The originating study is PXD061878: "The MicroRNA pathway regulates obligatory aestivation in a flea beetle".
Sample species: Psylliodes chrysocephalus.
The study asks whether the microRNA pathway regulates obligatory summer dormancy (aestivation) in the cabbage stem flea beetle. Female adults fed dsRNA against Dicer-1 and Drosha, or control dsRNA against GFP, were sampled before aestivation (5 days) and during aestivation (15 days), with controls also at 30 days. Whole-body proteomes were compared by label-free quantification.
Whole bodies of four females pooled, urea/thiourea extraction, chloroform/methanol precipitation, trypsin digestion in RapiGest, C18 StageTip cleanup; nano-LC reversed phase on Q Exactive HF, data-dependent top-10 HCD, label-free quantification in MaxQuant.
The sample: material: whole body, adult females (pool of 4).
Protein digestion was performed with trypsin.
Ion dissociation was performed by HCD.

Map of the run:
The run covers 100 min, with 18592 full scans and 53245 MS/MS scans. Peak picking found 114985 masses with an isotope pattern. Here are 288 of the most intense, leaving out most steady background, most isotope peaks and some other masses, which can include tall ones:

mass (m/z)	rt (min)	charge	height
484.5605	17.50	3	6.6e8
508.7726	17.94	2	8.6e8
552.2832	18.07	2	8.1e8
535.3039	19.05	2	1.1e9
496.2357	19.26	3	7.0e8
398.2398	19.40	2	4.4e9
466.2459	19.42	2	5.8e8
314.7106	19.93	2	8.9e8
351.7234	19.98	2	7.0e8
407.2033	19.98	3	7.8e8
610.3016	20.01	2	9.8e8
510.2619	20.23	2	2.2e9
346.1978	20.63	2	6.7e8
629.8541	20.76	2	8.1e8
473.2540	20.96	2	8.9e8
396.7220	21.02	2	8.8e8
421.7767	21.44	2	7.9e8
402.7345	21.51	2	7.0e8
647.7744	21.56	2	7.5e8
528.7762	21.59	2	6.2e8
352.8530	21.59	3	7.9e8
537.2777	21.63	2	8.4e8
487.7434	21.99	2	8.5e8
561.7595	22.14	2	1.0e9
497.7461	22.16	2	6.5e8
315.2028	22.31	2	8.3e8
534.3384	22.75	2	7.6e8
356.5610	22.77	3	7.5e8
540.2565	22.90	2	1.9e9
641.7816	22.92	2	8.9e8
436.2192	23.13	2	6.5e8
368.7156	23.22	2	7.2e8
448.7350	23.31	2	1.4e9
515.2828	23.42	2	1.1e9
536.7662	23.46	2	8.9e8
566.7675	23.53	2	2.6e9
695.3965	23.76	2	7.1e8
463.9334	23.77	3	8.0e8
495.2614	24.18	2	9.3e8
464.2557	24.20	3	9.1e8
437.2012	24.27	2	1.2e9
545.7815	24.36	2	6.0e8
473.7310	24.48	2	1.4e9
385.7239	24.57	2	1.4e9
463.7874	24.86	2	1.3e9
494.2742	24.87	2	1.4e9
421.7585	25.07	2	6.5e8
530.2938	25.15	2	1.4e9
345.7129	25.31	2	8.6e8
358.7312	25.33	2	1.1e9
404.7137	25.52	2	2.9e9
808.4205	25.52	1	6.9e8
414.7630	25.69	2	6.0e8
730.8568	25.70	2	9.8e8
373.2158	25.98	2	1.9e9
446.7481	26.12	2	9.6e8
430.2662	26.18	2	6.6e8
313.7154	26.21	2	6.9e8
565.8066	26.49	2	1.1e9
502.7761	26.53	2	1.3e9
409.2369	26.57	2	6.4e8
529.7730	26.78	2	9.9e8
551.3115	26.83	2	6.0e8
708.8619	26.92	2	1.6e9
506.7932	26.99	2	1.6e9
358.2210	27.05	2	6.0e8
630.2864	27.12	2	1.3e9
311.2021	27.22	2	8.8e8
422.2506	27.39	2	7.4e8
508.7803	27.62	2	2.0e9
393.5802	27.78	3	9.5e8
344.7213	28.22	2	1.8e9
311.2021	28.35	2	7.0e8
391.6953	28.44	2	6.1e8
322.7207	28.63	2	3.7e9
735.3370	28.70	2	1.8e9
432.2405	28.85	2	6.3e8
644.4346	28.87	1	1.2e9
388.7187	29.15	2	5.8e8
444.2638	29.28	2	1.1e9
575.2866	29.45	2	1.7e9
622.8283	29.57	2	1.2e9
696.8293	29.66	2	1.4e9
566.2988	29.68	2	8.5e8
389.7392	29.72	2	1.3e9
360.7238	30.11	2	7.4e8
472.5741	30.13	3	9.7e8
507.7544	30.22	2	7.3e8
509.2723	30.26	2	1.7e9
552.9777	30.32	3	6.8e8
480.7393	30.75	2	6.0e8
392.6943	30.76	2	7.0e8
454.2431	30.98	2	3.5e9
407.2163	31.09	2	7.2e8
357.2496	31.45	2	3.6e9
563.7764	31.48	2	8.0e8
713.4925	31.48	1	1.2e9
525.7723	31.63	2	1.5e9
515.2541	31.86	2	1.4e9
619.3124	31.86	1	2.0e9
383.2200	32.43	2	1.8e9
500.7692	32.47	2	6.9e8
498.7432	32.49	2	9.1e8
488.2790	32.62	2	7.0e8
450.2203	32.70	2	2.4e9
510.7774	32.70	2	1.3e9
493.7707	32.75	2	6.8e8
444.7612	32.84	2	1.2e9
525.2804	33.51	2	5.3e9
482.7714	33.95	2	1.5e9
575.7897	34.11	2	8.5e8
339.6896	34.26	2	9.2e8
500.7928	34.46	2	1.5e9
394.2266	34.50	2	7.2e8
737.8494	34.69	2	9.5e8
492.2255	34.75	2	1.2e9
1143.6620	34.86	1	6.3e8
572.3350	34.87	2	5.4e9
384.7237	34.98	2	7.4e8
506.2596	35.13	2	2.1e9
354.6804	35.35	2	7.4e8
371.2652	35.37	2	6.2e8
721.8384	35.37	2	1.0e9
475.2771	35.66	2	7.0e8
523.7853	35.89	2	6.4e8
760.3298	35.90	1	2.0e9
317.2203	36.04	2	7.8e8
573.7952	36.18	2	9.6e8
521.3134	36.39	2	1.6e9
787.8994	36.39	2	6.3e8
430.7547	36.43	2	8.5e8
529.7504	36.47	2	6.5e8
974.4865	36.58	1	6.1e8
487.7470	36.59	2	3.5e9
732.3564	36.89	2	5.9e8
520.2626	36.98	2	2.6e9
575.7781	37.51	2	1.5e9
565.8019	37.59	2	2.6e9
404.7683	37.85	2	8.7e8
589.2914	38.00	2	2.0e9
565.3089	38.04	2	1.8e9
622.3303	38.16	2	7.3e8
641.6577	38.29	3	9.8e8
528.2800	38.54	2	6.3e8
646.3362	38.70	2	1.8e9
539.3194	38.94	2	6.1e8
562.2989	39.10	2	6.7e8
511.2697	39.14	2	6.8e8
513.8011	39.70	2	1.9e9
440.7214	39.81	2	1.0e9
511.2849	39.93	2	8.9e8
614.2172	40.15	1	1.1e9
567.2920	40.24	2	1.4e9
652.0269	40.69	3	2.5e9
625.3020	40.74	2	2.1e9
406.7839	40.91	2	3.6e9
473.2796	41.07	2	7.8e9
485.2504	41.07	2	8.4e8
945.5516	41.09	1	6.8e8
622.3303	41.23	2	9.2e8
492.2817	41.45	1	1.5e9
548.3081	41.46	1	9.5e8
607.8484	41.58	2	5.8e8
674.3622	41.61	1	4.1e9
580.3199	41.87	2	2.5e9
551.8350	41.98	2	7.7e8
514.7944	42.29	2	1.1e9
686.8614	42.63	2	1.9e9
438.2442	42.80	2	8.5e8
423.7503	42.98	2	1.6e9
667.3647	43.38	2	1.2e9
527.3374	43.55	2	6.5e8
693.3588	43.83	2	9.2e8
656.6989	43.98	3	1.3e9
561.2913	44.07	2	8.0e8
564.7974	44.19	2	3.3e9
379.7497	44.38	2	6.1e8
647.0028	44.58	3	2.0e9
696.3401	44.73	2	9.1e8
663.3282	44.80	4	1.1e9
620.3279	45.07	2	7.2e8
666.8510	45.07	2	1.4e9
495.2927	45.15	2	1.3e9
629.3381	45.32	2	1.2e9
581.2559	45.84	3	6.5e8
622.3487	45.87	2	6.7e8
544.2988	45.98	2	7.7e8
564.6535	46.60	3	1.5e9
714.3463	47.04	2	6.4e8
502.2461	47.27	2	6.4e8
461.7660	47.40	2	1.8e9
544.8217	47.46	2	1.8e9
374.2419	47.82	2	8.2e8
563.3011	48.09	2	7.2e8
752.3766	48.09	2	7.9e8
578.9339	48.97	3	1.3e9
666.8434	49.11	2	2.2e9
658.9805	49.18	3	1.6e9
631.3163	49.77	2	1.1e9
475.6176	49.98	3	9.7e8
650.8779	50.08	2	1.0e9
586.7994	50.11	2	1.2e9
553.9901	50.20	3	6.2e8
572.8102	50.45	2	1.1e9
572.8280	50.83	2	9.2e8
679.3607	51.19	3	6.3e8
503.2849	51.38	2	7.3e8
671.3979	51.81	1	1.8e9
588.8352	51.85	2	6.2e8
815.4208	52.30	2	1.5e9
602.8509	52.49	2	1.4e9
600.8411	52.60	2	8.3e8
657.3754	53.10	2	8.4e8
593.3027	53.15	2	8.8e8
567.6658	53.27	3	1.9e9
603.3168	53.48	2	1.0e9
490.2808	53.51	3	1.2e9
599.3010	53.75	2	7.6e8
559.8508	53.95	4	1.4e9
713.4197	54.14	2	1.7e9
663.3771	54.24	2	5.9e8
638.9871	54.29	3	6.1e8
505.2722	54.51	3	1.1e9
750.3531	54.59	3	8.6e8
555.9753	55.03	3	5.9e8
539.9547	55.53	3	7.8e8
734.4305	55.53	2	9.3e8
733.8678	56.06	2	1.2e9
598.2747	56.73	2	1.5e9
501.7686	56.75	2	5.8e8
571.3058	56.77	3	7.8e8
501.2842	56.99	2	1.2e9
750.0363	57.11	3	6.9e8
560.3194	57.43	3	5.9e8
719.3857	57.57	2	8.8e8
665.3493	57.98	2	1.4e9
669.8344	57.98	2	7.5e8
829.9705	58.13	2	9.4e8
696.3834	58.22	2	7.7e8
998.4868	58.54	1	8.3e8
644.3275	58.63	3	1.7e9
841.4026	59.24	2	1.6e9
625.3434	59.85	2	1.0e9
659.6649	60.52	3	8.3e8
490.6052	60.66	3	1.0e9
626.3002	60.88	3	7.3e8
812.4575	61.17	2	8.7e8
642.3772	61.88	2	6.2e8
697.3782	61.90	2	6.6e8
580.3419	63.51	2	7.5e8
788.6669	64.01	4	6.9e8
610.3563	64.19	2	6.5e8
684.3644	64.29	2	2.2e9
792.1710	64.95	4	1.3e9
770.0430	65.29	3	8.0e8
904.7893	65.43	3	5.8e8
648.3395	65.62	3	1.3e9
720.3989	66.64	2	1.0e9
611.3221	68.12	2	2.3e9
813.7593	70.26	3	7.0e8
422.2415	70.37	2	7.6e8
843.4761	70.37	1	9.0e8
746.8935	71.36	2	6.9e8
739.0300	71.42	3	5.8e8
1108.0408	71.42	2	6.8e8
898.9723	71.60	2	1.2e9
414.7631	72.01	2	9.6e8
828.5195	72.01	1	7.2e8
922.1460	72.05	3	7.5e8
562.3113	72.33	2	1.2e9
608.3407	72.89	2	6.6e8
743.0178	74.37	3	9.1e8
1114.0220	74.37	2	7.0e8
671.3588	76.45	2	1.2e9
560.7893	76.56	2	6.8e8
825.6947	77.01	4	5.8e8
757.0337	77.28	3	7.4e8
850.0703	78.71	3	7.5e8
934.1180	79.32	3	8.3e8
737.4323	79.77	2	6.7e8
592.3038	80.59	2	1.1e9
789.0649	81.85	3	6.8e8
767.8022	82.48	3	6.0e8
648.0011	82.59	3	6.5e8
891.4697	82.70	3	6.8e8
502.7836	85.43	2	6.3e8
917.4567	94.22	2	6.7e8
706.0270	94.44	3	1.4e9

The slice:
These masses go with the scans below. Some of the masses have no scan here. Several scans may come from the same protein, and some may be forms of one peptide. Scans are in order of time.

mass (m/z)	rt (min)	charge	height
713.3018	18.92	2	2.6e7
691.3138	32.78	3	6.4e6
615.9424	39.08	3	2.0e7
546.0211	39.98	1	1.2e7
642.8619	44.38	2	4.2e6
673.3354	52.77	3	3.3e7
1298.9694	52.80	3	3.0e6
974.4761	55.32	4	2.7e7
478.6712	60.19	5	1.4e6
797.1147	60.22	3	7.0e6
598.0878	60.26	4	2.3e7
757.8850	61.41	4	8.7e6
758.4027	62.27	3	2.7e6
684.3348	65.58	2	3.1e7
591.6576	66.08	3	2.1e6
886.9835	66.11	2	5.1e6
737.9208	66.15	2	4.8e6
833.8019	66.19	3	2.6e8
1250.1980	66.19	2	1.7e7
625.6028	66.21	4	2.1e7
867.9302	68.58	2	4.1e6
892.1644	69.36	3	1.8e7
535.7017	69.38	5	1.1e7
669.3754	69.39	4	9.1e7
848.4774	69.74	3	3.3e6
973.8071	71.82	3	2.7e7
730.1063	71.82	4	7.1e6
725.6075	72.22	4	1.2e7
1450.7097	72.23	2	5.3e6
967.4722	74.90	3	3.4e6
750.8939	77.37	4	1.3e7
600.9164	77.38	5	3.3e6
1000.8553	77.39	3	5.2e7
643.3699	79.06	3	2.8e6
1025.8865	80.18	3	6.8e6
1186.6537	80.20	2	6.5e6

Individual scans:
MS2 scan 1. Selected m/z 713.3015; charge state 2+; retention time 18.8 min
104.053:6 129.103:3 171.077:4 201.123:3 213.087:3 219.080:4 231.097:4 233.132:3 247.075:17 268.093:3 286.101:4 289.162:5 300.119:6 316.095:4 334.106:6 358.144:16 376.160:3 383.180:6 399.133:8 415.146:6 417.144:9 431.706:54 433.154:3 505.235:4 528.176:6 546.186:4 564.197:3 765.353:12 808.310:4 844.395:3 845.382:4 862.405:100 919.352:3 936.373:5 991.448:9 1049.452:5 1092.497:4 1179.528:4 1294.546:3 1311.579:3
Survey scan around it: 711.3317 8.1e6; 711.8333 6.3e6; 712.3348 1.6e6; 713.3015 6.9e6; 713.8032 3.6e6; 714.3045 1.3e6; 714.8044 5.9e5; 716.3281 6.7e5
Assignment: MDSTEPPYSENR
ID confidence: high, 99%
Protein: Elongation factor 1-alpha (PSYICH_LOCUS4170, A0A9P0CKU5)
Peaks accounted for: 104.053 Imm-M; 213.087 TE-H2O internal; 219.080 a2; 231.097 TE internal; 247.075 b2; 289.162 y2; 316.095 b3-H2O; 334.106 b3; 383.180 y6++; 417.144 b4-H2O; 431.706 y7++; 433.154 DSTE internal; 505.235 y4; 546.186 b5-H2O; 564.197 b5; 765.353 y6; 844.395 y7-H2O; 845.382 y7-NH3; 862.405 y7; 991.448 y8; 1092.497 y9; 1179.528 y10; 1294.546 y11

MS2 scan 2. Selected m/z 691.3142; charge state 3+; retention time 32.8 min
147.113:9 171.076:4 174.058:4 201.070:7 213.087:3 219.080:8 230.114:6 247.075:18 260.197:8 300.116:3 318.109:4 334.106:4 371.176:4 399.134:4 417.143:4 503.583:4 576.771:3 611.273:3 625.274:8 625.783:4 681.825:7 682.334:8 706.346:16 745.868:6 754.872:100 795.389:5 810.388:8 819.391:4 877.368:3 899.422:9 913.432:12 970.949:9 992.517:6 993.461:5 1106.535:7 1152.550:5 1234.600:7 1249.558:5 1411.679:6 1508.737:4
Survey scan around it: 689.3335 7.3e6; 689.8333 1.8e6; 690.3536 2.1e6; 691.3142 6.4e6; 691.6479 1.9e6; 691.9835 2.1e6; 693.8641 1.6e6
Relative to scan 1, the neutral mass is about 646.33 Da heavier. Shared peaks include scan 1's b2 and b3. Moved by the same mass, divided by the ion's charge: scan 1's y6 to 1411.679 (y11 here), y6++ to 706.346 (y11++ here), y7 to 1508.737 (y12 here), y7++ to 754.872 (y12++ here).
Assignment: MDSTEPPYSENRFEEIK
ID confidence: high, 99%
Protein: Elongation factor 1-alpha (PSYICH_LOCUS4170, A0A9P0CKU5)
Peaks accounted for: 147.113 y1; 219.080 a2; 247.075 b2; 260.197 y2; 334.106 b3; 417.143 b4-H2O; 706.346 y11++; 745.868 y12-H2O++; 754.872 y12++; 810.388 y13-H2O++; 819.391 y13++; 913.432 y15++; 970.949 y16++; 1411.679 y11; 1508.737 y12

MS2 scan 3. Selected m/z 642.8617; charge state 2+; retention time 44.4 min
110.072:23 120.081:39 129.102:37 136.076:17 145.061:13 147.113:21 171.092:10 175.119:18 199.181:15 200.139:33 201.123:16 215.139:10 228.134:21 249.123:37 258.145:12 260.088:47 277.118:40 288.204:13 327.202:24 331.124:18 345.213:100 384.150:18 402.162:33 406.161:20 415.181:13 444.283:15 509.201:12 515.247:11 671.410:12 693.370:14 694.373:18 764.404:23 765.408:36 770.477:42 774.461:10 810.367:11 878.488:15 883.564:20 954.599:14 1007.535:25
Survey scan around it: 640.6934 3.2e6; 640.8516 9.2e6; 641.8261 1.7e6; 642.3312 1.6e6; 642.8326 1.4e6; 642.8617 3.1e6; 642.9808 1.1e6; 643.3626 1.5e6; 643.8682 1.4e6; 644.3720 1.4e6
Assignment: SGDAAIVNLVPTK
ID confidence: high, 99%
Protein: Elongation factor 1-alpha (PSYICH_LOCUS4170, A0A9P0CKU5)
Peaks accounted for: 129.102 y1-H2O; 145.061 b2; 147.113 y1; 200.139 NL-CO internal; 228.134 NL internal; 260.088 b3; 327.202 y3-H2O; 331.124 b4; 345.213 y3; 384.150 b5-H2O; 402.162 b5; 444.283 y4; 515.247 b6; 671.410 y6; 770.477 y7; 883.564 y8; 954.599 y9

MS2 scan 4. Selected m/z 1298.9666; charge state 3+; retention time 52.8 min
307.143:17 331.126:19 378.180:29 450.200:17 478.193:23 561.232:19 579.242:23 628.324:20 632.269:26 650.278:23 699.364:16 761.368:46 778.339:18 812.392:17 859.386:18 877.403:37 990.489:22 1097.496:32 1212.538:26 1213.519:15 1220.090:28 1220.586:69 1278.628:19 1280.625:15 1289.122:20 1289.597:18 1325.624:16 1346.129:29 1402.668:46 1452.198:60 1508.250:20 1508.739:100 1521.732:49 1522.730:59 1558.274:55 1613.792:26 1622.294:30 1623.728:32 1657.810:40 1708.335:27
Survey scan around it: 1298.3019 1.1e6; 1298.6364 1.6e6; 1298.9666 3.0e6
Assignment: GASDFTAQVIVLNHPGQISN[Deamidated]GYTPVLDC[Carbamidomethyl]HTAHIAC[Carbamidomethyl]K selected as M+2
ID confidence: medium, 80%
Not ruled out: GASDFTAQVIVLN[Deamidated]HPGQISNGYTPVLDC[Carbamidomethyl]HTAHIAC[Carbamidomethyl]K selected as M+2 (very low, 5%)
Protein: Elongation factor 1-alpha (PSYICH_LOCUS4170, A0A9P0CKU5)
Peaks accounted for, assuming the first: 307.143 y2; 331.126 b4; 378.180 y3; 450.200 a5; 478.193 b5; 561.232 b6-H2O; 579.242 b6; 628.324 y5; 632.269 b7-H2O; 650.278 b7; 699.364 y6; 761.368 y13++; 778.339 b8; 859.386 b9-H2O; 877.403 b9; 990.489 b10; 1097.496 y9; 1212.538 y10; 1220.586 y22++; 1289.122 y23++; 1325.624 y11; 1346.129 y24++; 1402.668 y25++; 1452.198 y26++; 1508.739 y27++; 1521.732 y13; 1522.730 y13 isotope; 1558.274 y28++; 1613.792 y29-NH3++; 1622.294 y29++; 1657.810 y30++; 1708.335 y31++

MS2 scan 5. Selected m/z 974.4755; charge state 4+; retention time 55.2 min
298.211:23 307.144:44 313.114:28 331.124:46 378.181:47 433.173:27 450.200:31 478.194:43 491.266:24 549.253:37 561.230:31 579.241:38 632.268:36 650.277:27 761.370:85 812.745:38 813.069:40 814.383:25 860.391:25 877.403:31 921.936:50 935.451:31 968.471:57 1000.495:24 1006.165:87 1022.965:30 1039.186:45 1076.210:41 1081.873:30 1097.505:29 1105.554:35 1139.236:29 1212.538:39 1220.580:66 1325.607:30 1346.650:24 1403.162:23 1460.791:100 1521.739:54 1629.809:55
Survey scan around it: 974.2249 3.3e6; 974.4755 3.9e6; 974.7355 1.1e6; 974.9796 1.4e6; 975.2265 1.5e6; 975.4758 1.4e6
Assignment: GASDFTAQVIVLNHPGQISN[Deamidated]GYTPVLDC[Carbamidomethyl]HTAHIAC[Carbamidomethyl]K selected as M+2
ID confidence: fairly high, 90%
Protein: Elongation factor 1-alpha (PSYICH_LOCUS4170, A0A9P0CKU5)
Peaks accounted for: 307.144 y2; 313.114 b4-H2O; 331.124 b4; 378.181 y3; 450.200 a5; 478.194 b5; 491.266 y4; 549.253 y9++; 561.230 b6-H2O; 579.241 b6; 632.268 b7-H2O; 650.277 b7; 761.370 y13++; 877.403 b9; 921.936 y16++; 935.451 y25+++; 968.471 y26+++; 1006.165 y27+++; 1022.965 y18++; 1039.186 y28+++; 1081.873 y29+++; 1097.505 y9; 1105.554 y30+++; 1139.236 y31+++; 1220.580 y22++; 1325.607 y11; 1521.739 y13

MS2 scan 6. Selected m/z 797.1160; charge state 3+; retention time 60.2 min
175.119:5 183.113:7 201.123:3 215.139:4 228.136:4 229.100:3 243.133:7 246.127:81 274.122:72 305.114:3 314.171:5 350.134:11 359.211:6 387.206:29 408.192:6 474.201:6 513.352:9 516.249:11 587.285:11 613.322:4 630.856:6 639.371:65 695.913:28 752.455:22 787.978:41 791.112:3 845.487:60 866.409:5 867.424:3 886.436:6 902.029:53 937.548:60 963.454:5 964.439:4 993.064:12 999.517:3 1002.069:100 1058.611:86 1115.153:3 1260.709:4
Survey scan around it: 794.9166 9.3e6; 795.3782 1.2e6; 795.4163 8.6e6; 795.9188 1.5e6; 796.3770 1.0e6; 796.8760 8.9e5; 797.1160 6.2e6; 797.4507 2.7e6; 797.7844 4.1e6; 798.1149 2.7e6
Assignment: C[Carbamidomethyl]LIEALDAILPPSRPTEKPLR
ID confidence: high, 99%
Protein: Elongation factor 1-alpha (PSYICH_LOCUS4170, A0A9P0CKU5)
Peaks accounted for: 175.119 y1; 215.139 IE-CO internal; 243.133 IE internal; 246.127 a2; 274.122 b2; 314.171 IEA internal; 359.211 a3; 387.206 b3; 513.352 y4; 516.249 b4; 587.285 b5; 630.856 y11-NH3++; 639.371 y11++; 695.913 y12++; 752.455 y13++; 787.978 y14++; 791.112 p-H2O+++; 845.487 y15++; 886.436 b8; 902.029 y16++; 937.548 y17++; 993.064 y18-H2O++; 999.517 b9; 1002.069 y18++; 1058.611 y19++; 1115.153 y20++; 1260.709 y11-NH3

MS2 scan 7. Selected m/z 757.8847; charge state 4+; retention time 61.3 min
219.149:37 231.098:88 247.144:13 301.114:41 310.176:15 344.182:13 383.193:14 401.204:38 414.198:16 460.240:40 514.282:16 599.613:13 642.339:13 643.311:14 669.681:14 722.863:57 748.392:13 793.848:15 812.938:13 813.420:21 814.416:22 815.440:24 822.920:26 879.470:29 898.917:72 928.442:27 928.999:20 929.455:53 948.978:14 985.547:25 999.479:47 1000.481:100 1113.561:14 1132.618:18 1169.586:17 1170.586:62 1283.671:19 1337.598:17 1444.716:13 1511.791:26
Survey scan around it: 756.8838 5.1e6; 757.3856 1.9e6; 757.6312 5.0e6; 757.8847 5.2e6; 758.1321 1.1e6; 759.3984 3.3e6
Assignment: KIGYNPAAVAFVPISGWHGDNMLEPSEK selected as M+1
ID confidence: fairly high, 90%
Protein: Elongation factor 1-alpha (PSYICH_LOCUS4170, A0A9P0CKU5)
Peaks accounted for: 460.240 y4; 599.613 y16+++; 793.848 y14++; 815.440 b8; 898.917 y16++; 985.547 b10; 1132.618 b11

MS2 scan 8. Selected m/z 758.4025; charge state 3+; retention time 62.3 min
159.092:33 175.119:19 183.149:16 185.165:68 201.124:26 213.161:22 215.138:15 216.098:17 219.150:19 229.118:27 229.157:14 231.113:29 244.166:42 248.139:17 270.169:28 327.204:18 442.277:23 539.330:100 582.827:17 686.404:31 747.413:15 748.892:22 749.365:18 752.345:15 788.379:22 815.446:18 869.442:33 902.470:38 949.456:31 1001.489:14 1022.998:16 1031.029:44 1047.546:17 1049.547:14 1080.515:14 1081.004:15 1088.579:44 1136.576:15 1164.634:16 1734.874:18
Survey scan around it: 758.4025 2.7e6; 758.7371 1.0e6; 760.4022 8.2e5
Assignment: LVPTKPLC[Carbamidomethyl]VESFSEFPPLGR
ID confidence: fairly high, 90%
Protein: Elongation factor 1-alpha (PSYICH_LOCUS4170, A0A9P0CKU5)
Peaks accounted for: 175.119 y1; 185.165 a2; 201.124 VE-CO internal; 213.161 b2; 229.118 VE internal; 270.169 y5++; 327.204 PTK internal; 442.277 y4; 539.330 y5; 686.404 y6; 815.446 y7; 902.470 y8; 1031.029 y18++; 1049.547 y9; 1136.576 y10; 1734.874 b15

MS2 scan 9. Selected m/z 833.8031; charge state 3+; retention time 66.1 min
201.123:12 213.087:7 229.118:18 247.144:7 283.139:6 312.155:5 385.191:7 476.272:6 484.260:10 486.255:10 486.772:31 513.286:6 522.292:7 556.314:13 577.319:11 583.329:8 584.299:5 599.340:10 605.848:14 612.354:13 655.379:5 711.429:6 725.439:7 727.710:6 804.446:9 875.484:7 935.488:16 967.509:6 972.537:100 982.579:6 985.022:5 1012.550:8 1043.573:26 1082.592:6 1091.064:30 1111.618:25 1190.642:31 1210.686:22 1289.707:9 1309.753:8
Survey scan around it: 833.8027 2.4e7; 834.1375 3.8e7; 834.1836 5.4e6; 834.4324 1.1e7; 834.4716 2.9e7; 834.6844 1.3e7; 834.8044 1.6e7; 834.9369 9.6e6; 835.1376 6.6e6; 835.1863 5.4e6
Assignment: VETGVLKPGMVVVFAPANITTEVK
ID confidence: high, 99%
Protein: Elongation factor 1-alpha (PSYICH_LOCUS4170, A0A9P0CKU5)
Peaks accounted for: 201.123 a2; 229.118 b2; 247.144 VF internal; 283.139 PAN internal; 312.155 b3-H2O; 385.191 PGMV internal; 476.272 y4; 484.260 PGMVV internal; 486.255 b5; 486.772 y9++; 513.286 y10-H2O++; 522.292 y10++; 556.314 b11++; 577.319 y5; 583.329 PGMVVV internal; 599.340 b6; 605.848 b12++; 655.379 b13++; 804.446 y7; 875.484 y8; 972.537 y9; 1012.550 b10; 1043.573 y10; 1111.618 b11; 1190.642 y11; 1210.686 b12; 1289.707 y12; 1309.753 b13

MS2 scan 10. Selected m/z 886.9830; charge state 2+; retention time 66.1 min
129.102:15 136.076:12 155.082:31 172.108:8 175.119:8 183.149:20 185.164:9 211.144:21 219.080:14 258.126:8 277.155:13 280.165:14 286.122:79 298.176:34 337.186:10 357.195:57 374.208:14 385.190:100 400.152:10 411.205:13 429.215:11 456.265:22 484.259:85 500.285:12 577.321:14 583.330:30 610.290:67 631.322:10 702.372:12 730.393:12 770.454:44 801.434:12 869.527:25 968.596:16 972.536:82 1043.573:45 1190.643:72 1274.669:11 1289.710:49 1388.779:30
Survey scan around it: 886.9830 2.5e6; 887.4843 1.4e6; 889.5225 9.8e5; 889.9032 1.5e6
Compared with scan 9, the neutral mass is about 726.44 Da lighter. Recurring here: scan 9's y5, y9, y10, y11 and y12. Moved by the same mass: scan 9's b10 to 286.122 (b3 here), b11 to 385.190 (b4 here), b12 to 484.259 (b5 here), b13 to 583.330 (b6 here).
Assignment: PGMVVVFAPANITTEVK
ID confidence: high, 99%
Protein: Elongation factor 1-alpha (PSYICH_LOCUS4170, A0A9P0CKU5)
Peaks accounted for: 129.102 y1-H2O; 155.082 b2; 258.126 a3; 286.122 b3; 357.195 a4; 385.190 b4; 456.265 a5; 484.259 b5; 577.321 y5; 583.330 b6; 730.393 b7; 801.434 b8; 972.536 y9; 1043.573 y10; 1190.643 y11; 1289.710 y12; 1388.779 y13

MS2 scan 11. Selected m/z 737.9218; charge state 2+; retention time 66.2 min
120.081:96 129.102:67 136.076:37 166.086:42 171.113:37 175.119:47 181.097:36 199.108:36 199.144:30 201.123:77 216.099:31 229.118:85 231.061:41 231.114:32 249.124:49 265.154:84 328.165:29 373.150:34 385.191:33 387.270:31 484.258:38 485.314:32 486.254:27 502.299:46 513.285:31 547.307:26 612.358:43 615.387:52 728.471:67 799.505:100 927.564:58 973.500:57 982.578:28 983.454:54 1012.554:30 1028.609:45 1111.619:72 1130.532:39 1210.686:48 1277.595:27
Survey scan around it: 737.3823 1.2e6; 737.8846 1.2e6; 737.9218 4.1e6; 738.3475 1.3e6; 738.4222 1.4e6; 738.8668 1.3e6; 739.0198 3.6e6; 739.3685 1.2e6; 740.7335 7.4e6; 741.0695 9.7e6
Compared with scan 9, this peptide measures about 1024.56 Da lighter. Shared peaks include scan 9's b2, b5, b10, b11 and b12. Shifted by that mass: that scan's y11 to 166.086 (y1 here), y12 to 265.154 (y2 here).
Assignment: VETGVLKPGMVVVF
ID confidence: fairly high, 90%
Protein: Elongation factor 1-alpha (PSYICH_LOCUS4170, A0A9P0CKU5)
Peaks accounted for: 120.081 Imm-F; 166.086 y1; 201.123 a2; 229.118 b2; 265.154 y2; 385.191 PGMV internal; 484.258 PGMVV internal; 486.254 b5; 547.307 b11-H2O++; 1012.554 b10; 1111.619 b11; 1210.686 b12

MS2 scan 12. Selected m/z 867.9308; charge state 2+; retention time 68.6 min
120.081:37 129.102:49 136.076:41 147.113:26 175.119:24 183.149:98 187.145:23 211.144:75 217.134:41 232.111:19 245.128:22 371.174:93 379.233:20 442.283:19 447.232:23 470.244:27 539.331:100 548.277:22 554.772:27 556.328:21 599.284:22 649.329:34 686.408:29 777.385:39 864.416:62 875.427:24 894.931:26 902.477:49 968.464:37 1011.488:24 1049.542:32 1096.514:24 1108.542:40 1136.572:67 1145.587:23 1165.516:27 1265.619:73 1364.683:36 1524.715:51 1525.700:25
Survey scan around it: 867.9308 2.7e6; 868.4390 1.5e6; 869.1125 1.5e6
Relative to scan 8, the neutral mass is about 538.34 Da lighter. The peaks in common include that scan's y1, y4, y5, y8, y9 and y10.
Assignment: PLC[Carbamidomethyl]VESFSEFPPLGR
ID confidence: high, 99%
Protein: Elongation factor 1-alpha (PSYICH_LOCUS4170, A0A9P0CKU5)
Peaks accounted for: 120.081 Imm-F; 175.119 y1; 183.149 a2; 211.144 b2; 217.134 FP-CO internal; 245.128 FP internal; 371.174 b3; 442.283 y4; 470.244 b4; 539.331 y5; 599.284 b5; 902.477 y8; 1049.542 y9; 1136.572 y10; 1265.619 y11; 1364.683 y12; 1524.715 y13

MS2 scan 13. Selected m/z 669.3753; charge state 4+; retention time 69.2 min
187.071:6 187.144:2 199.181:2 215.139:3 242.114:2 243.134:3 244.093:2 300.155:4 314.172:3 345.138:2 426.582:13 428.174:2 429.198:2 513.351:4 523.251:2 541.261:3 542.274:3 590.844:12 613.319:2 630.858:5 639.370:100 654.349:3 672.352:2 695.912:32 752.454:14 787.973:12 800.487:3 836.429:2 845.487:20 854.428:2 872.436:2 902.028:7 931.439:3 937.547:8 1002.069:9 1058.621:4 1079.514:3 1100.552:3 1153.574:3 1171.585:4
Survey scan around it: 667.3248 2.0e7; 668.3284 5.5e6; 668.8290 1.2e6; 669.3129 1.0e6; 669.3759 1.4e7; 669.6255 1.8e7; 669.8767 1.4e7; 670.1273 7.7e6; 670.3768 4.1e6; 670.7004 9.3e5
Assignment: GEGTTLIEALDAILPPSRPTEKPLR
ID confidence: high, 99%
Protein: a variant or close relative of Elongation factor 1-alpha (PSYICH_LOCUS4170, A0A9P0CKU5)
Peaks accounted for: 187.071 b2; 187.144 TL-CO internal; 215.139 TL internal; 243.134 IE internal; 244.093 b3; 300.155 ALD internal; 314.172 IEA internal; 345.138 b4; 426.582 y11+++; 428.174 b5-H2O; 429.198 EALD internal; 513.351 y4; 541.261 b6-H2O; 590.844 y10++; 630.858 y11-NH3++; 639.370 y11++; 654.349 b7-H2O; 672.352 b7; 695.912 y12++; 752.454 y13++; 787.973 y14++; 845.487 y15++; 854.428 b9-H2O; 872.436 b9; 902.028 y16++; 937.547 y17++; 1002.069 y18++; 1100.552 b11; 1153.574 b12-H2O; 1171.585 b12

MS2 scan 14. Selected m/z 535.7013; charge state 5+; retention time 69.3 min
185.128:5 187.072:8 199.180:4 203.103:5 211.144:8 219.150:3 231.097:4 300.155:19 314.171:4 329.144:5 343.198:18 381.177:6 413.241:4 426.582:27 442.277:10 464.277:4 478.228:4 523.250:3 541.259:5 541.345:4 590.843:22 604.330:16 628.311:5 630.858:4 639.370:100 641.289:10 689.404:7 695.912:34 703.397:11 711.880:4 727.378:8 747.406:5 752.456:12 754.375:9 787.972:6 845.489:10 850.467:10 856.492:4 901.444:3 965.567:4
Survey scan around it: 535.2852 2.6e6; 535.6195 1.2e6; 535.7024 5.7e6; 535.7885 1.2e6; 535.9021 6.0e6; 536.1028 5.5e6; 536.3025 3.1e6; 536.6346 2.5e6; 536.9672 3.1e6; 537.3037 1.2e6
The same neutral mass as scan 13, at another charge and at about the same time. The peaks in common include that scan's b2, y10++, y11++, y11+++, y12++, y13++, y14++ and y15++.
Assignment: GEGTTLIEALDAILPPSRPTEKPLR
ID confidence: fairly high, 90%
Protein: a variant or close relative of Elongation factor 1-alpha (PSYICH_LOCUS4170, A0A9P0CKU5)
Peaks accounted for: 185.128 AL internal; 187.072 b2; 203.103 TT internal; 211.144 LP internal; 231.097 TE internal; 300.155 ALD internal; 314.171 IEA internal; 413.241 LDAI internal; 426.582 y11+++; 464.277 y12+++; 541.259 b6-H2O; 590.843 y10++; 630.858 y11-NH3++; 639.370 y11++; 695.912 y12++; 752.456 y13++; 787.972 y14++; 845.489 y15++

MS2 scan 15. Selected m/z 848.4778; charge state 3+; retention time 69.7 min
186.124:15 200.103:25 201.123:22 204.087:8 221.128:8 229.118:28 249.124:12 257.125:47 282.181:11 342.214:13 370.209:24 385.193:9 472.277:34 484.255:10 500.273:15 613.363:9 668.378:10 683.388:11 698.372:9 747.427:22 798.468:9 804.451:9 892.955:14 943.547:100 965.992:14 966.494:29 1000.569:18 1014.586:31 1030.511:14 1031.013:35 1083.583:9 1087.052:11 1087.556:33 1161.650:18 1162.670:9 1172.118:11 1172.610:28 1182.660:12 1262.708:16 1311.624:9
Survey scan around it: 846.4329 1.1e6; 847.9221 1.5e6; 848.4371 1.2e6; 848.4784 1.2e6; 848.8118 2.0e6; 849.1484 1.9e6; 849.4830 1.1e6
Assignment: VETGILK[Carbamidomethyl]PGMVVTFAPVGLTTEVK
ID confidence: very low, 35%
Not ruled out: VETGILKPGM[Carbamidomethyl]VVTFAPVGLTTEVK (very low, 5%)
The peaks do not settle the modification site.
Protein: a variant or close relative of Elongation factor 1-alpha (PSYICH_LOCUS4170, A0A9P0CKU5), if the peptide is right
Peaks accounted for, assuming the first: 201.123 a2; 221.128 TF-CO internal; 229.118 b2; 249.124 TF internal; 385.193 PGMV internal; 472.277 y9++; 500.273 b5; 613.363 b6; 683.388 b13-NH3++; 747.427 y7; 798.468 b7; 943.547 y9; 1014.586 y10; 1083.583 b10; 1161.650 y11; 1182.660 b11; 1262.708 y12

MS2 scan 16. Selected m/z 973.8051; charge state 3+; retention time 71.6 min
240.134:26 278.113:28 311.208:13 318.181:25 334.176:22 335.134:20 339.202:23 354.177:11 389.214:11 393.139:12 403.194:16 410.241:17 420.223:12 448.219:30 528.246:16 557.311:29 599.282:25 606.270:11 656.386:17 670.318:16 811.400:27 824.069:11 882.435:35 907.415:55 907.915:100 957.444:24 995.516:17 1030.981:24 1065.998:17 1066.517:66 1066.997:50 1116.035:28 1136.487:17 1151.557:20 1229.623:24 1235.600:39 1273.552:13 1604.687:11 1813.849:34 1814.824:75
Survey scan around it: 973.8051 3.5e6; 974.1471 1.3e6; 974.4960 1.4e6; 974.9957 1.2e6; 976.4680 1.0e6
Assignment: IGYNPAAVAFVPISGWHGDN[Deamidated]MLEQSDK selected as M+2
ID confidence: medium, 75%
Not ruled out: IGYNPAAVAFVPISGWHGDNMLEQSDK selected as M+3 (very low, 15%)
Either deamidation, or the instrument picked a heavier isotope.
Protein: a variant or close relative of Elongation factor 1-alpha (PSYICH_LOCUS4170, A0A9P0CKU5)
Peaks accounted for, assuming the first: 240.134 PAA internal; 278.113 YN internal; 318.181 VAF internal; 334.176 b3; 354.177 NPAA internal; 410.241 PAAVA internal; 448.219 b4; 528.246 b5-NH3; 557.311 PAAVAF internal; 599.282 b6-NH3; 606.270 y5; 670.318 b7-NH3; 907.915 y16++; 957.444 y17++; 1030.981 y18++; 1066.517 y19++; 1116.035 y20++; 1151.557 y21++; 1235.600 y23++; 1604.687 y14; 1814.824 y16

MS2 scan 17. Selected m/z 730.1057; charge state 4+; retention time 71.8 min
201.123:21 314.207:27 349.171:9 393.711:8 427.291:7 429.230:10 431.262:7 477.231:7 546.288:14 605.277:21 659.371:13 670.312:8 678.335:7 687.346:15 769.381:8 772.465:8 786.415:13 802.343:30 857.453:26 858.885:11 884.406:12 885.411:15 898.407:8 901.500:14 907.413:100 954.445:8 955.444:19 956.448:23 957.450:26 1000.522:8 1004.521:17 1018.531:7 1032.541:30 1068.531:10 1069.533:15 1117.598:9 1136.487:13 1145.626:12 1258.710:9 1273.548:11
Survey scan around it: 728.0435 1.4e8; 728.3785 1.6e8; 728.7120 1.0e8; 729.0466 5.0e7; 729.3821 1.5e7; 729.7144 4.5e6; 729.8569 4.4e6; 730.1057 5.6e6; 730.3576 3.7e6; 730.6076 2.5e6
Assignment: IGYNPAAVAFVPISGWHGDNMLEQSDK selected as M+1
ID confidence: fairly high, 90%
Protein: a variant or close relative of Elongation factor 1-alpha (PSYICH_LOCUS4170, A0A9P0CKU5)
Peaks accounted for: 201.123 IS internal; 349.171 y3; 477.231 y4; 605.277 y16+++; 678.335 PISGWH internal; 687.346 b7; 769.381 b8-NH3; 786.415 b8; 802.343 y14++; 857.453 b9; 858.885 y15++; 898.407 y16-H2O++; 907.413 y16++; 1004.521 b10; 1136.487 y10; 1273.548 y11

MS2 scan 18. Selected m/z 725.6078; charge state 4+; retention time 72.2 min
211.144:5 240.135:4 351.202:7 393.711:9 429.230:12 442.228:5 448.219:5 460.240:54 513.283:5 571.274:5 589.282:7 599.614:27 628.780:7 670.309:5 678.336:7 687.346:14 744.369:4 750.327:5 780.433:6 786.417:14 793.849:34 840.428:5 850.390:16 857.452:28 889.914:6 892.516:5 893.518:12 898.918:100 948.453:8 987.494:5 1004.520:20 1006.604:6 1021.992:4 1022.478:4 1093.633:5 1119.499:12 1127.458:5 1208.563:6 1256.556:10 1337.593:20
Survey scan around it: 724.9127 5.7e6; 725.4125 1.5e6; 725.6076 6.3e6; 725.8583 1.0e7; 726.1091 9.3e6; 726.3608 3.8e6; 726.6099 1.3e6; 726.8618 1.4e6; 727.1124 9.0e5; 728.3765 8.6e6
Assignment: IGYNPAAVAFVPISGWHGDNMLEPSEK
ID confidence: high, 99%
Protein: Elongation factor 1-alpha (PSYICH_LOCUS4170, A0A9P0CKU5)
Peaks accounted for: 211.144 PI internal; 240.135 PAA internal; 442.228 y4-H2O; 448.219 b4; 460.240 y4; 571.274 y5-H2O; 589.282 y5; 599.614 y16+++; 628.780 y11++; 678.336 PISGWH internal; 687.346 b7; 750.327 y13++; 786.417 b8; 793.849 y14++; 840.428 b9-NH3; 850.390 y15++; 857.452 b9; 889.914 y16-H2O++; 898.918 y16++; 948.453 y17++; 987.494 b10-NH3; 1004.520 b10; 1021.992 y18++; 1119.499 y10; 1256.556 y11

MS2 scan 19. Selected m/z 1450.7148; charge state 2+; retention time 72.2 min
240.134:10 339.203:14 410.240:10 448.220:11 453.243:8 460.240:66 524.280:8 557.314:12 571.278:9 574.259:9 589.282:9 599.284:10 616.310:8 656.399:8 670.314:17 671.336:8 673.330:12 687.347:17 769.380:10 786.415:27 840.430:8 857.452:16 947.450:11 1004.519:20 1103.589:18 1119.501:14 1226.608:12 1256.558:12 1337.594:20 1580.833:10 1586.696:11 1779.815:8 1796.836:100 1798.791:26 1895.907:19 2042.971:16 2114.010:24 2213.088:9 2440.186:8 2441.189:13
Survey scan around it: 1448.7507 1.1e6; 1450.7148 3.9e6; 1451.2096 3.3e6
Assignment: IGYNPAAVAFVPISGWHGDNMLEPSEK selected as M+1
ID confidence: high, 99%
Protein: Elongation factor 1-alpha (PSYICH_LOCUS4170, A0A9P0CKU5)
Peaks accounted for: 240.134 PAA internal; 339.203 PAAV internal; 410.240 PAAVA internal; 448.220 b4; 460.240 y4; 557.314 PAAVAF internal; 571.278 y5-H2O; 589.282 y5; 599.284 b6-NH3; 616.310 b6; 670.314 b7-NH3; 687.347 b7; 786.415 b8; 840.430 b9-NH3; 857.452 b9; 947.450 y8; 1004.519 b10; 1103.589 b11; 1119.501 y10; 1226.608 y23++; 1256.558 y11; 1586.696 y14; 1779.815 y16-NH3; 1796.836 y16; 1895.907 y17; 2042.971 y18; 2114.010 y19; 2213.088 y20; 2440.186 b23; 2441.189 b23 isotope

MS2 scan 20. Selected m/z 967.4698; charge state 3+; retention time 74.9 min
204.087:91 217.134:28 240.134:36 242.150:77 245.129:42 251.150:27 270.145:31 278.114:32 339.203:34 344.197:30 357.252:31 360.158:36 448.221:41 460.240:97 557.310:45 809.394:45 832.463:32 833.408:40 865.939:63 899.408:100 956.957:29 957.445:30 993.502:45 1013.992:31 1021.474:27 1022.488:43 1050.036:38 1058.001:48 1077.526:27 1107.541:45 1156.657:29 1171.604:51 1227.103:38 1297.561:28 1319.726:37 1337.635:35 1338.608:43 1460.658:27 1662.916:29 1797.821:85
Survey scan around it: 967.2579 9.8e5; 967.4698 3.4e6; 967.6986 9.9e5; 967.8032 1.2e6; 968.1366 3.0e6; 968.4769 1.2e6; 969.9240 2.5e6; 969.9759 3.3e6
Compared with scan 18, the neutral mass is about 0.99 Da heavier. Recurring here: that scan's b4 and y4. Shifted by that mass, divided by the ion's charge: scan 18's y16++ to 899.408, y18++ to 1022.488.
Assignment: IGYNPAAVAFVPISGWHGDN[Deamidated]MLEPSEK
ID confidence: fairly high, 85%
Protein: Elongation factor 1-alpha (PSYICH_LOCUS4170, A0A9P0CKU5)
Peaks accounted for: 240.134 PAA internal; 242.150 AAV internal; 339.203 PAAV internal; 344.197 FVP internal; 360.158 N[Deamidated]ML internal; 448.221 b4; 460.240 y4; 557.310 PAAVAF internal; 833.408 y7; 899.408 y16++; 1022.488 y18++; 1058.001 y19++; 1107.541 y20++; 1227.103 y23++; 1797.821 y16

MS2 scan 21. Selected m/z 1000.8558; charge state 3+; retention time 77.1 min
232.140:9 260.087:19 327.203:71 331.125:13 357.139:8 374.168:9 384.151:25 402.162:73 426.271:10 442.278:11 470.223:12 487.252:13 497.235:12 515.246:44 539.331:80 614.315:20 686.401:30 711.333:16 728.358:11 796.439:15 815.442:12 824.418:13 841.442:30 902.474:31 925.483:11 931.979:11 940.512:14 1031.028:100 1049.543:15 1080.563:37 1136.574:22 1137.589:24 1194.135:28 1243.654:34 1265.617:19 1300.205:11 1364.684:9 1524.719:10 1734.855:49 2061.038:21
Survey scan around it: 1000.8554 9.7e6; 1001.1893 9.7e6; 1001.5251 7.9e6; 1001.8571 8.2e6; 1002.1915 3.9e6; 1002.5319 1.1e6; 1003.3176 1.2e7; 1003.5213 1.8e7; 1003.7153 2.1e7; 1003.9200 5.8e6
Against scan 8, this peptide measures about 727.36 Da heavier. Recurring here: that scan's y4, y5, y6, y7, y8, y9, y10 and y18++. Moved by the same mass: that scan's b2 to 940.512 (b10 here).
Assignment: SGDAAIVNLVPTKPLC[Carbamidomethyl]VESFSEFPPLGR
ID confidence: high, 99%
Protein: Elongation factor 1-alpha (PSYICH_LOCUS4170, A0A9P0CKU5)
Peaks accounted for: 232.140 y2; 260.087 b3; 327.203 IVN internal; 331.125 b4; 374.168 a5; 384.151 b5-H2O; 402.162 b5; 426.271 VNLV internal; 442.278 y4; 487.252 a6; 497.235 b6-H2O; 515.246 b6; 539.331 y5; 614.315 b7; 686.401 y6; 711.333 b8-NH3; 728.358 b8; 815.442 y7; 824.418 b9-NH3; 841.442 b9; 902.474 y8; 931.979 y16++; 940.512 b10; 1031.028 y18++; 1049.543 y9; 1080.563 y19++; 1136.574 y10; 1194.135 y21++; 1243.654 y22++; 1265.617 y11; 1300.205 y23++; 1364.684 y12; 1524.719 y13; 1734.855 y15; 2061.038 y18

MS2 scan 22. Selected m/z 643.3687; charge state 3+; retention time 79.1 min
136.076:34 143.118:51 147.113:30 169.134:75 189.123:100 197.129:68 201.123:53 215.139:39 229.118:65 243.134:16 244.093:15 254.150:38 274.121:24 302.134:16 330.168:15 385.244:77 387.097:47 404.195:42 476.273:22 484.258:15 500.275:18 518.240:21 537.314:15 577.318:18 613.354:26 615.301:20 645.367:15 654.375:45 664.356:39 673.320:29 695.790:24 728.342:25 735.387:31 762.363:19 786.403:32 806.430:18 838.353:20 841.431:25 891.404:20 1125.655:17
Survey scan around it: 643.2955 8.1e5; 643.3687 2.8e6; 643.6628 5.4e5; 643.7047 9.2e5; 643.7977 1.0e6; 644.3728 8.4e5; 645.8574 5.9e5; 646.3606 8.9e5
Assignment: VETGILKPGMVVTFAPVGL
ID confidence: fairly high, 90%
Protein: a variant or close relative of Elongation factor 1-alpha (PSYICH_LOCUS4170, A0A9P0CKU5)
Peaks accounted for: 189.123 y2; 201.123 a2; 229.118 b2; 254.150 PVG internal; 330.168 b3; 385.244 y4; 484.258 PGMVV internal; 500.275 b5; 613.354 b6; 654.375 b13-H2O++

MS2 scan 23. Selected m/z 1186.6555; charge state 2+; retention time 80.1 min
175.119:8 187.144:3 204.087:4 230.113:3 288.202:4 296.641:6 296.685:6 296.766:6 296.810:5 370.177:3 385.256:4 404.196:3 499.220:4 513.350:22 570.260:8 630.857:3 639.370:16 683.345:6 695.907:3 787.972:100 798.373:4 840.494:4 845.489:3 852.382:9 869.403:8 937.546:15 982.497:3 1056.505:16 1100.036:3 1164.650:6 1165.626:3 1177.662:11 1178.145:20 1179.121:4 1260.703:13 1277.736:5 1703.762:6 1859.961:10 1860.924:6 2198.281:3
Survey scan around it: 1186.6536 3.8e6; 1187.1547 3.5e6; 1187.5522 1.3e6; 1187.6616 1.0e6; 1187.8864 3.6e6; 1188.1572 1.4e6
Compared with scan 6, this peptide measures about 17.03 Da lighter. Recurring here: scan 6's y1, y4, y11++, y12++, y14++, y15++ and y17++. Moved by the same mass: that scan's b3 to 370.177, b4 to 499.220, b5 to 570.260, b8 to 869.403, b9 to 982.497.
Assignment: C[Pyro-carbamidomethyl]LIEALDAILPPSRPTEKPLR
ID confidence: medium, 70%
Protein: Elongation factor 1-alpha (PSYICH_LOCUS4170, A0A9P0CKU5), if the peptide is right
Peaks accounted for: 175.119 y1; 288.202 y2; 370.177 b3; 385.256 y3; 499.220 b4; 513.350 y4; 570.260 b5; 630.857 y11-NH3++; 639.370 y11++; 683.345 b6; 695.907 y12++; 787.972 y14++; 798.373 b7; 840.494 y7; 845.489 y15++; 869.403 b8; 937.546 y17++; 982.497 b9; 1177.662 p-H2O++; 1178.145 p-NH3++; 1260.703 y11-NH3; 1277.736 y11; 1859.961 b17

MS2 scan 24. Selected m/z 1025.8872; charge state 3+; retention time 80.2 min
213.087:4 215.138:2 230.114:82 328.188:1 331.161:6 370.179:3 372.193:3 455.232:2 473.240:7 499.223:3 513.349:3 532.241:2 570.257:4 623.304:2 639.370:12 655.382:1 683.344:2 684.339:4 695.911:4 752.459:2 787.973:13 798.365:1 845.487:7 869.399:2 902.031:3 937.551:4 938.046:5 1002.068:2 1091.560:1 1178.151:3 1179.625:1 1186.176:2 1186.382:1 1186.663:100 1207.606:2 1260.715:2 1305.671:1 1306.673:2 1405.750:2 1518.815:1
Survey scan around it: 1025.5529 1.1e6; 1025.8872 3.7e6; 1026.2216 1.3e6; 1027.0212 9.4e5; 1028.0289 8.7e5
Assignment: EGKADGKC[Carbamidomethyl]LIEALDAILPPSRPTEKPLR selected as M+1
ID confidence: fairly high, 90%
Protein: Elongation factor 1-alpha (PSYICH_LOCUS4170, A0A9P0CKU5)
Peaks accounted for: 513.349 y4; 639.370 y11++; 695.911 y12++; 752.459 y13++; 787.973 y14++; 845.487 y15++; 902.031 y16++; 937.551 y17++; 938.046 y17++ isotope; 1002.068 y18++; 1186.176 y21-H2O++; 1186.663 y21-NH3++; 1260.715 y11-NH3

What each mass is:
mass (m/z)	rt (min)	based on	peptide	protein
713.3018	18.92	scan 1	MDSTEPPYSENR	Elongation factor 1-alpha (A0A9P0CKU5)
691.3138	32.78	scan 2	MDSTEPPYSENRFEEIK	Elongation factor 1-alpha (A0A9P0CKU5)
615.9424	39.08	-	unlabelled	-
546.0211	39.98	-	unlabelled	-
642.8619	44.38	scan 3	SGDAAIVNLVPTK	Elongation factor 1-alpha (A0A9P0CKU5)
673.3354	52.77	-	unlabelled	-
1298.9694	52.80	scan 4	GASDFTAQVIVLNHPGQISN[Deamidated]GYTPVLDC[Carbamidomethyl]HTAHIAC[Carbamidomethyl]K selected as M+2 (uncertain)	Elongation factor 1-alpha (A0A9P0CKU5)
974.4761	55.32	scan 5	GASDFTAQVIVLNHPGQISN[Deamidated]GYTPVLDC[Carbamidomethyl]HTAHIAC[Carbamidomethyl]K selected as M+2	Elongation factor 1-alpha (A0A9P0CKU5)
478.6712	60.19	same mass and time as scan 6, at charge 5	C[Carbamidomethyl]LIEALDAILPPSRPTEKPLR	Elongation factor 1-alpha (A0A9P0CKU5)
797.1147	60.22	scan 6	C[Carbamidomethyl]LIEALDAILPPSRPTEKPLR	Elongation factor 1-alpha (A0A9P0CKU5)
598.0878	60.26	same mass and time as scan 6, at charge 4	C[Carbamidomethyl]LIEALDAILPPSRPTEKPLR	Elongation factor 1-alpha (A0A9P0CKU5)
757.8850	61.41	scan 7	KIGYNPAAVAFVPISGWHGDNMLEPSEK selected as M+1	Elongation factor 1-alpha (A0A9P0CKU5)
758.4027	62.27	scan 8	LVPTKPLC[Carbamidomethyl]VESFSEFPPLGR	Elongation factor 1-alpha (A0A9P0CKU5)
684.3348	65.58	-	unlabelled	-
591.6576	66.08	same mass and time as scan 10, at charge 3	PGMVVVFAPANITTEVK	Elongation factor 1-alpha (A0A9P0CKU5)
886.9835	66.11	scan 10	PGMVVVFAPANITTEVK	Elongation factor 1-alpha (A0A9P0CKU5)
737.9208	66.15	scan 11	VETGVLKPGMVVVF	Elongation factor 1-alpha (A0A9P0CKU5)
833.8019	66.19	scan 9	VETGVLKPGMVVVFAPANITTEVK	Elongation factor 1-alpha (A0A9P0CKU5)
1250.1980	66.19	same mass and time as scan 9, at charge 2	VETGVLKPGMVVVFAPANITTEVK	Elongation factor 1-alpha (A0A9P0CKU5)
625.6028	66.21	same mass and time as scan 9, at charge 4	VETGVLKPGMVVVFAPANITTEVK	Elongation factor 1-alpha (A0A9P0CKU5)
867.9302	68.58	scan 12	PLC[Carbamidomethyl]VESFSEFPPLGR	Elongation factor 1-alpha (A0A9P0CKU5)
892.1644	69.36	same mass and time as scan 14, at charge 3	GEGTTLIEALDAILPPSRPTEKPLR	a variant or close relative of Elongation factor 1-alpha (A0A9P0CKU5)
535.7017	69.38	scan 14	GEGTTLIEALDAILPPSRPTEKPLR	a variant or close relative of Elongation factor 1-alpha (A0A9P0CKU5)
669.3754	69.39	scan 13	GEGTTLIEALDAILPPSRPTEKPLR	a variant or close relative of Elongation factor 1-alpha (A0A9P0CKU5)
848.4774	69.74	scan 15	VETGILK[Carbamidomethyl]PGMVVTFAPVGLTTEVK (only a guess)	a variant or close relative of Elongation factor 1-alpha (A0A9P0CKU5), if the peptide is right
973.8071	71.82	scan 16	IGYNPAAVAFVPISGWHGDN[Deamidated]MLEQSDK selected as M+2 (uncertain)	a variant or close relative of Elongation factor 1-alpha (A0A9P0CKU5)
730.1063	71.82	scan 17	IGYNPAAVAFVPISGWHGDNMLEQSDK selected as M+1	a variant or close relative of Elongation factor 1-alpha (A0A9P0CKU5)
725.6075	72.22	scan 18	IGYNPAAVAFVPISGWHGDNMLEPSEK	Elongation factor 1-alpha (A0A9P0CKU5)
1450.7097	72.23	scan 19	IGYNPAAVAFVPISGWHGDNMLEPSEK selected as M+1	Elongation factor 1-alpha (A0A9P0CKU5)
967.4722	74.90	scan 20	IGYNPAAVAFVPISGWHGDN[Deamidated]MLEPSEK	Elongation factor 1-alpha (A0A9P0CKU5)
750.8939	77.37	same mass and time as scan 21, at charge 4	SGDAAIVNLVPTKPLC[Carbamidomethyl]VESFSEFPPLGR	Elongation factor 1-alpha (A0A9P0CKU5)
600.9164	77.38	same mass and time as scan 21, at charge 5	SGDAAIVNLVPTKPLC[Carbamidomethyl]VESFSEFPPLGR	Elongation factor 1-alpha (A0A9P0CKU5)
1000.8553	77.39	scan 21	SGDAAIVNLVPTKPLC[Carbamidomethyl]VESFSEFPPLGR	Elongation factor 1-alpha (A0A9P0CKU5)
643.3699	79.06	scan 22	VETGILKPGMVVTFAPVGL	a variant or close relative of Elongation factor 1-alpha (A0A9P0CKU5)
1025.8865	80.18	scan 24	EGKADGKC[Carbamidomethyl]LIEALDAILPPSRPTEKPLR selected as M+1	Elongation factor 1-alpha (A0A9P0CKU5)
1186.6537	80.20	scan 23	C[Pyro-carbamidomethyl]LIEALDAILPPSRPTEKPLR (uncertain)	Elongation factor 1-alpha (A0A9P0CKU5), if the peptide is right

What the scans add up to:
- Scans 1, 2, 3, 4, 5, 6, 7, 8, 9, 10, 11, 12, 13, 14, 16, 17, 18, 19, 20, 21, 22 and 24: 17 peptides of Elongation factor 1-alpha (PSYICH_LOCUS4170, A0A9P0CKU5) or of its close relatives. Scans 15 and 23 may belong here too.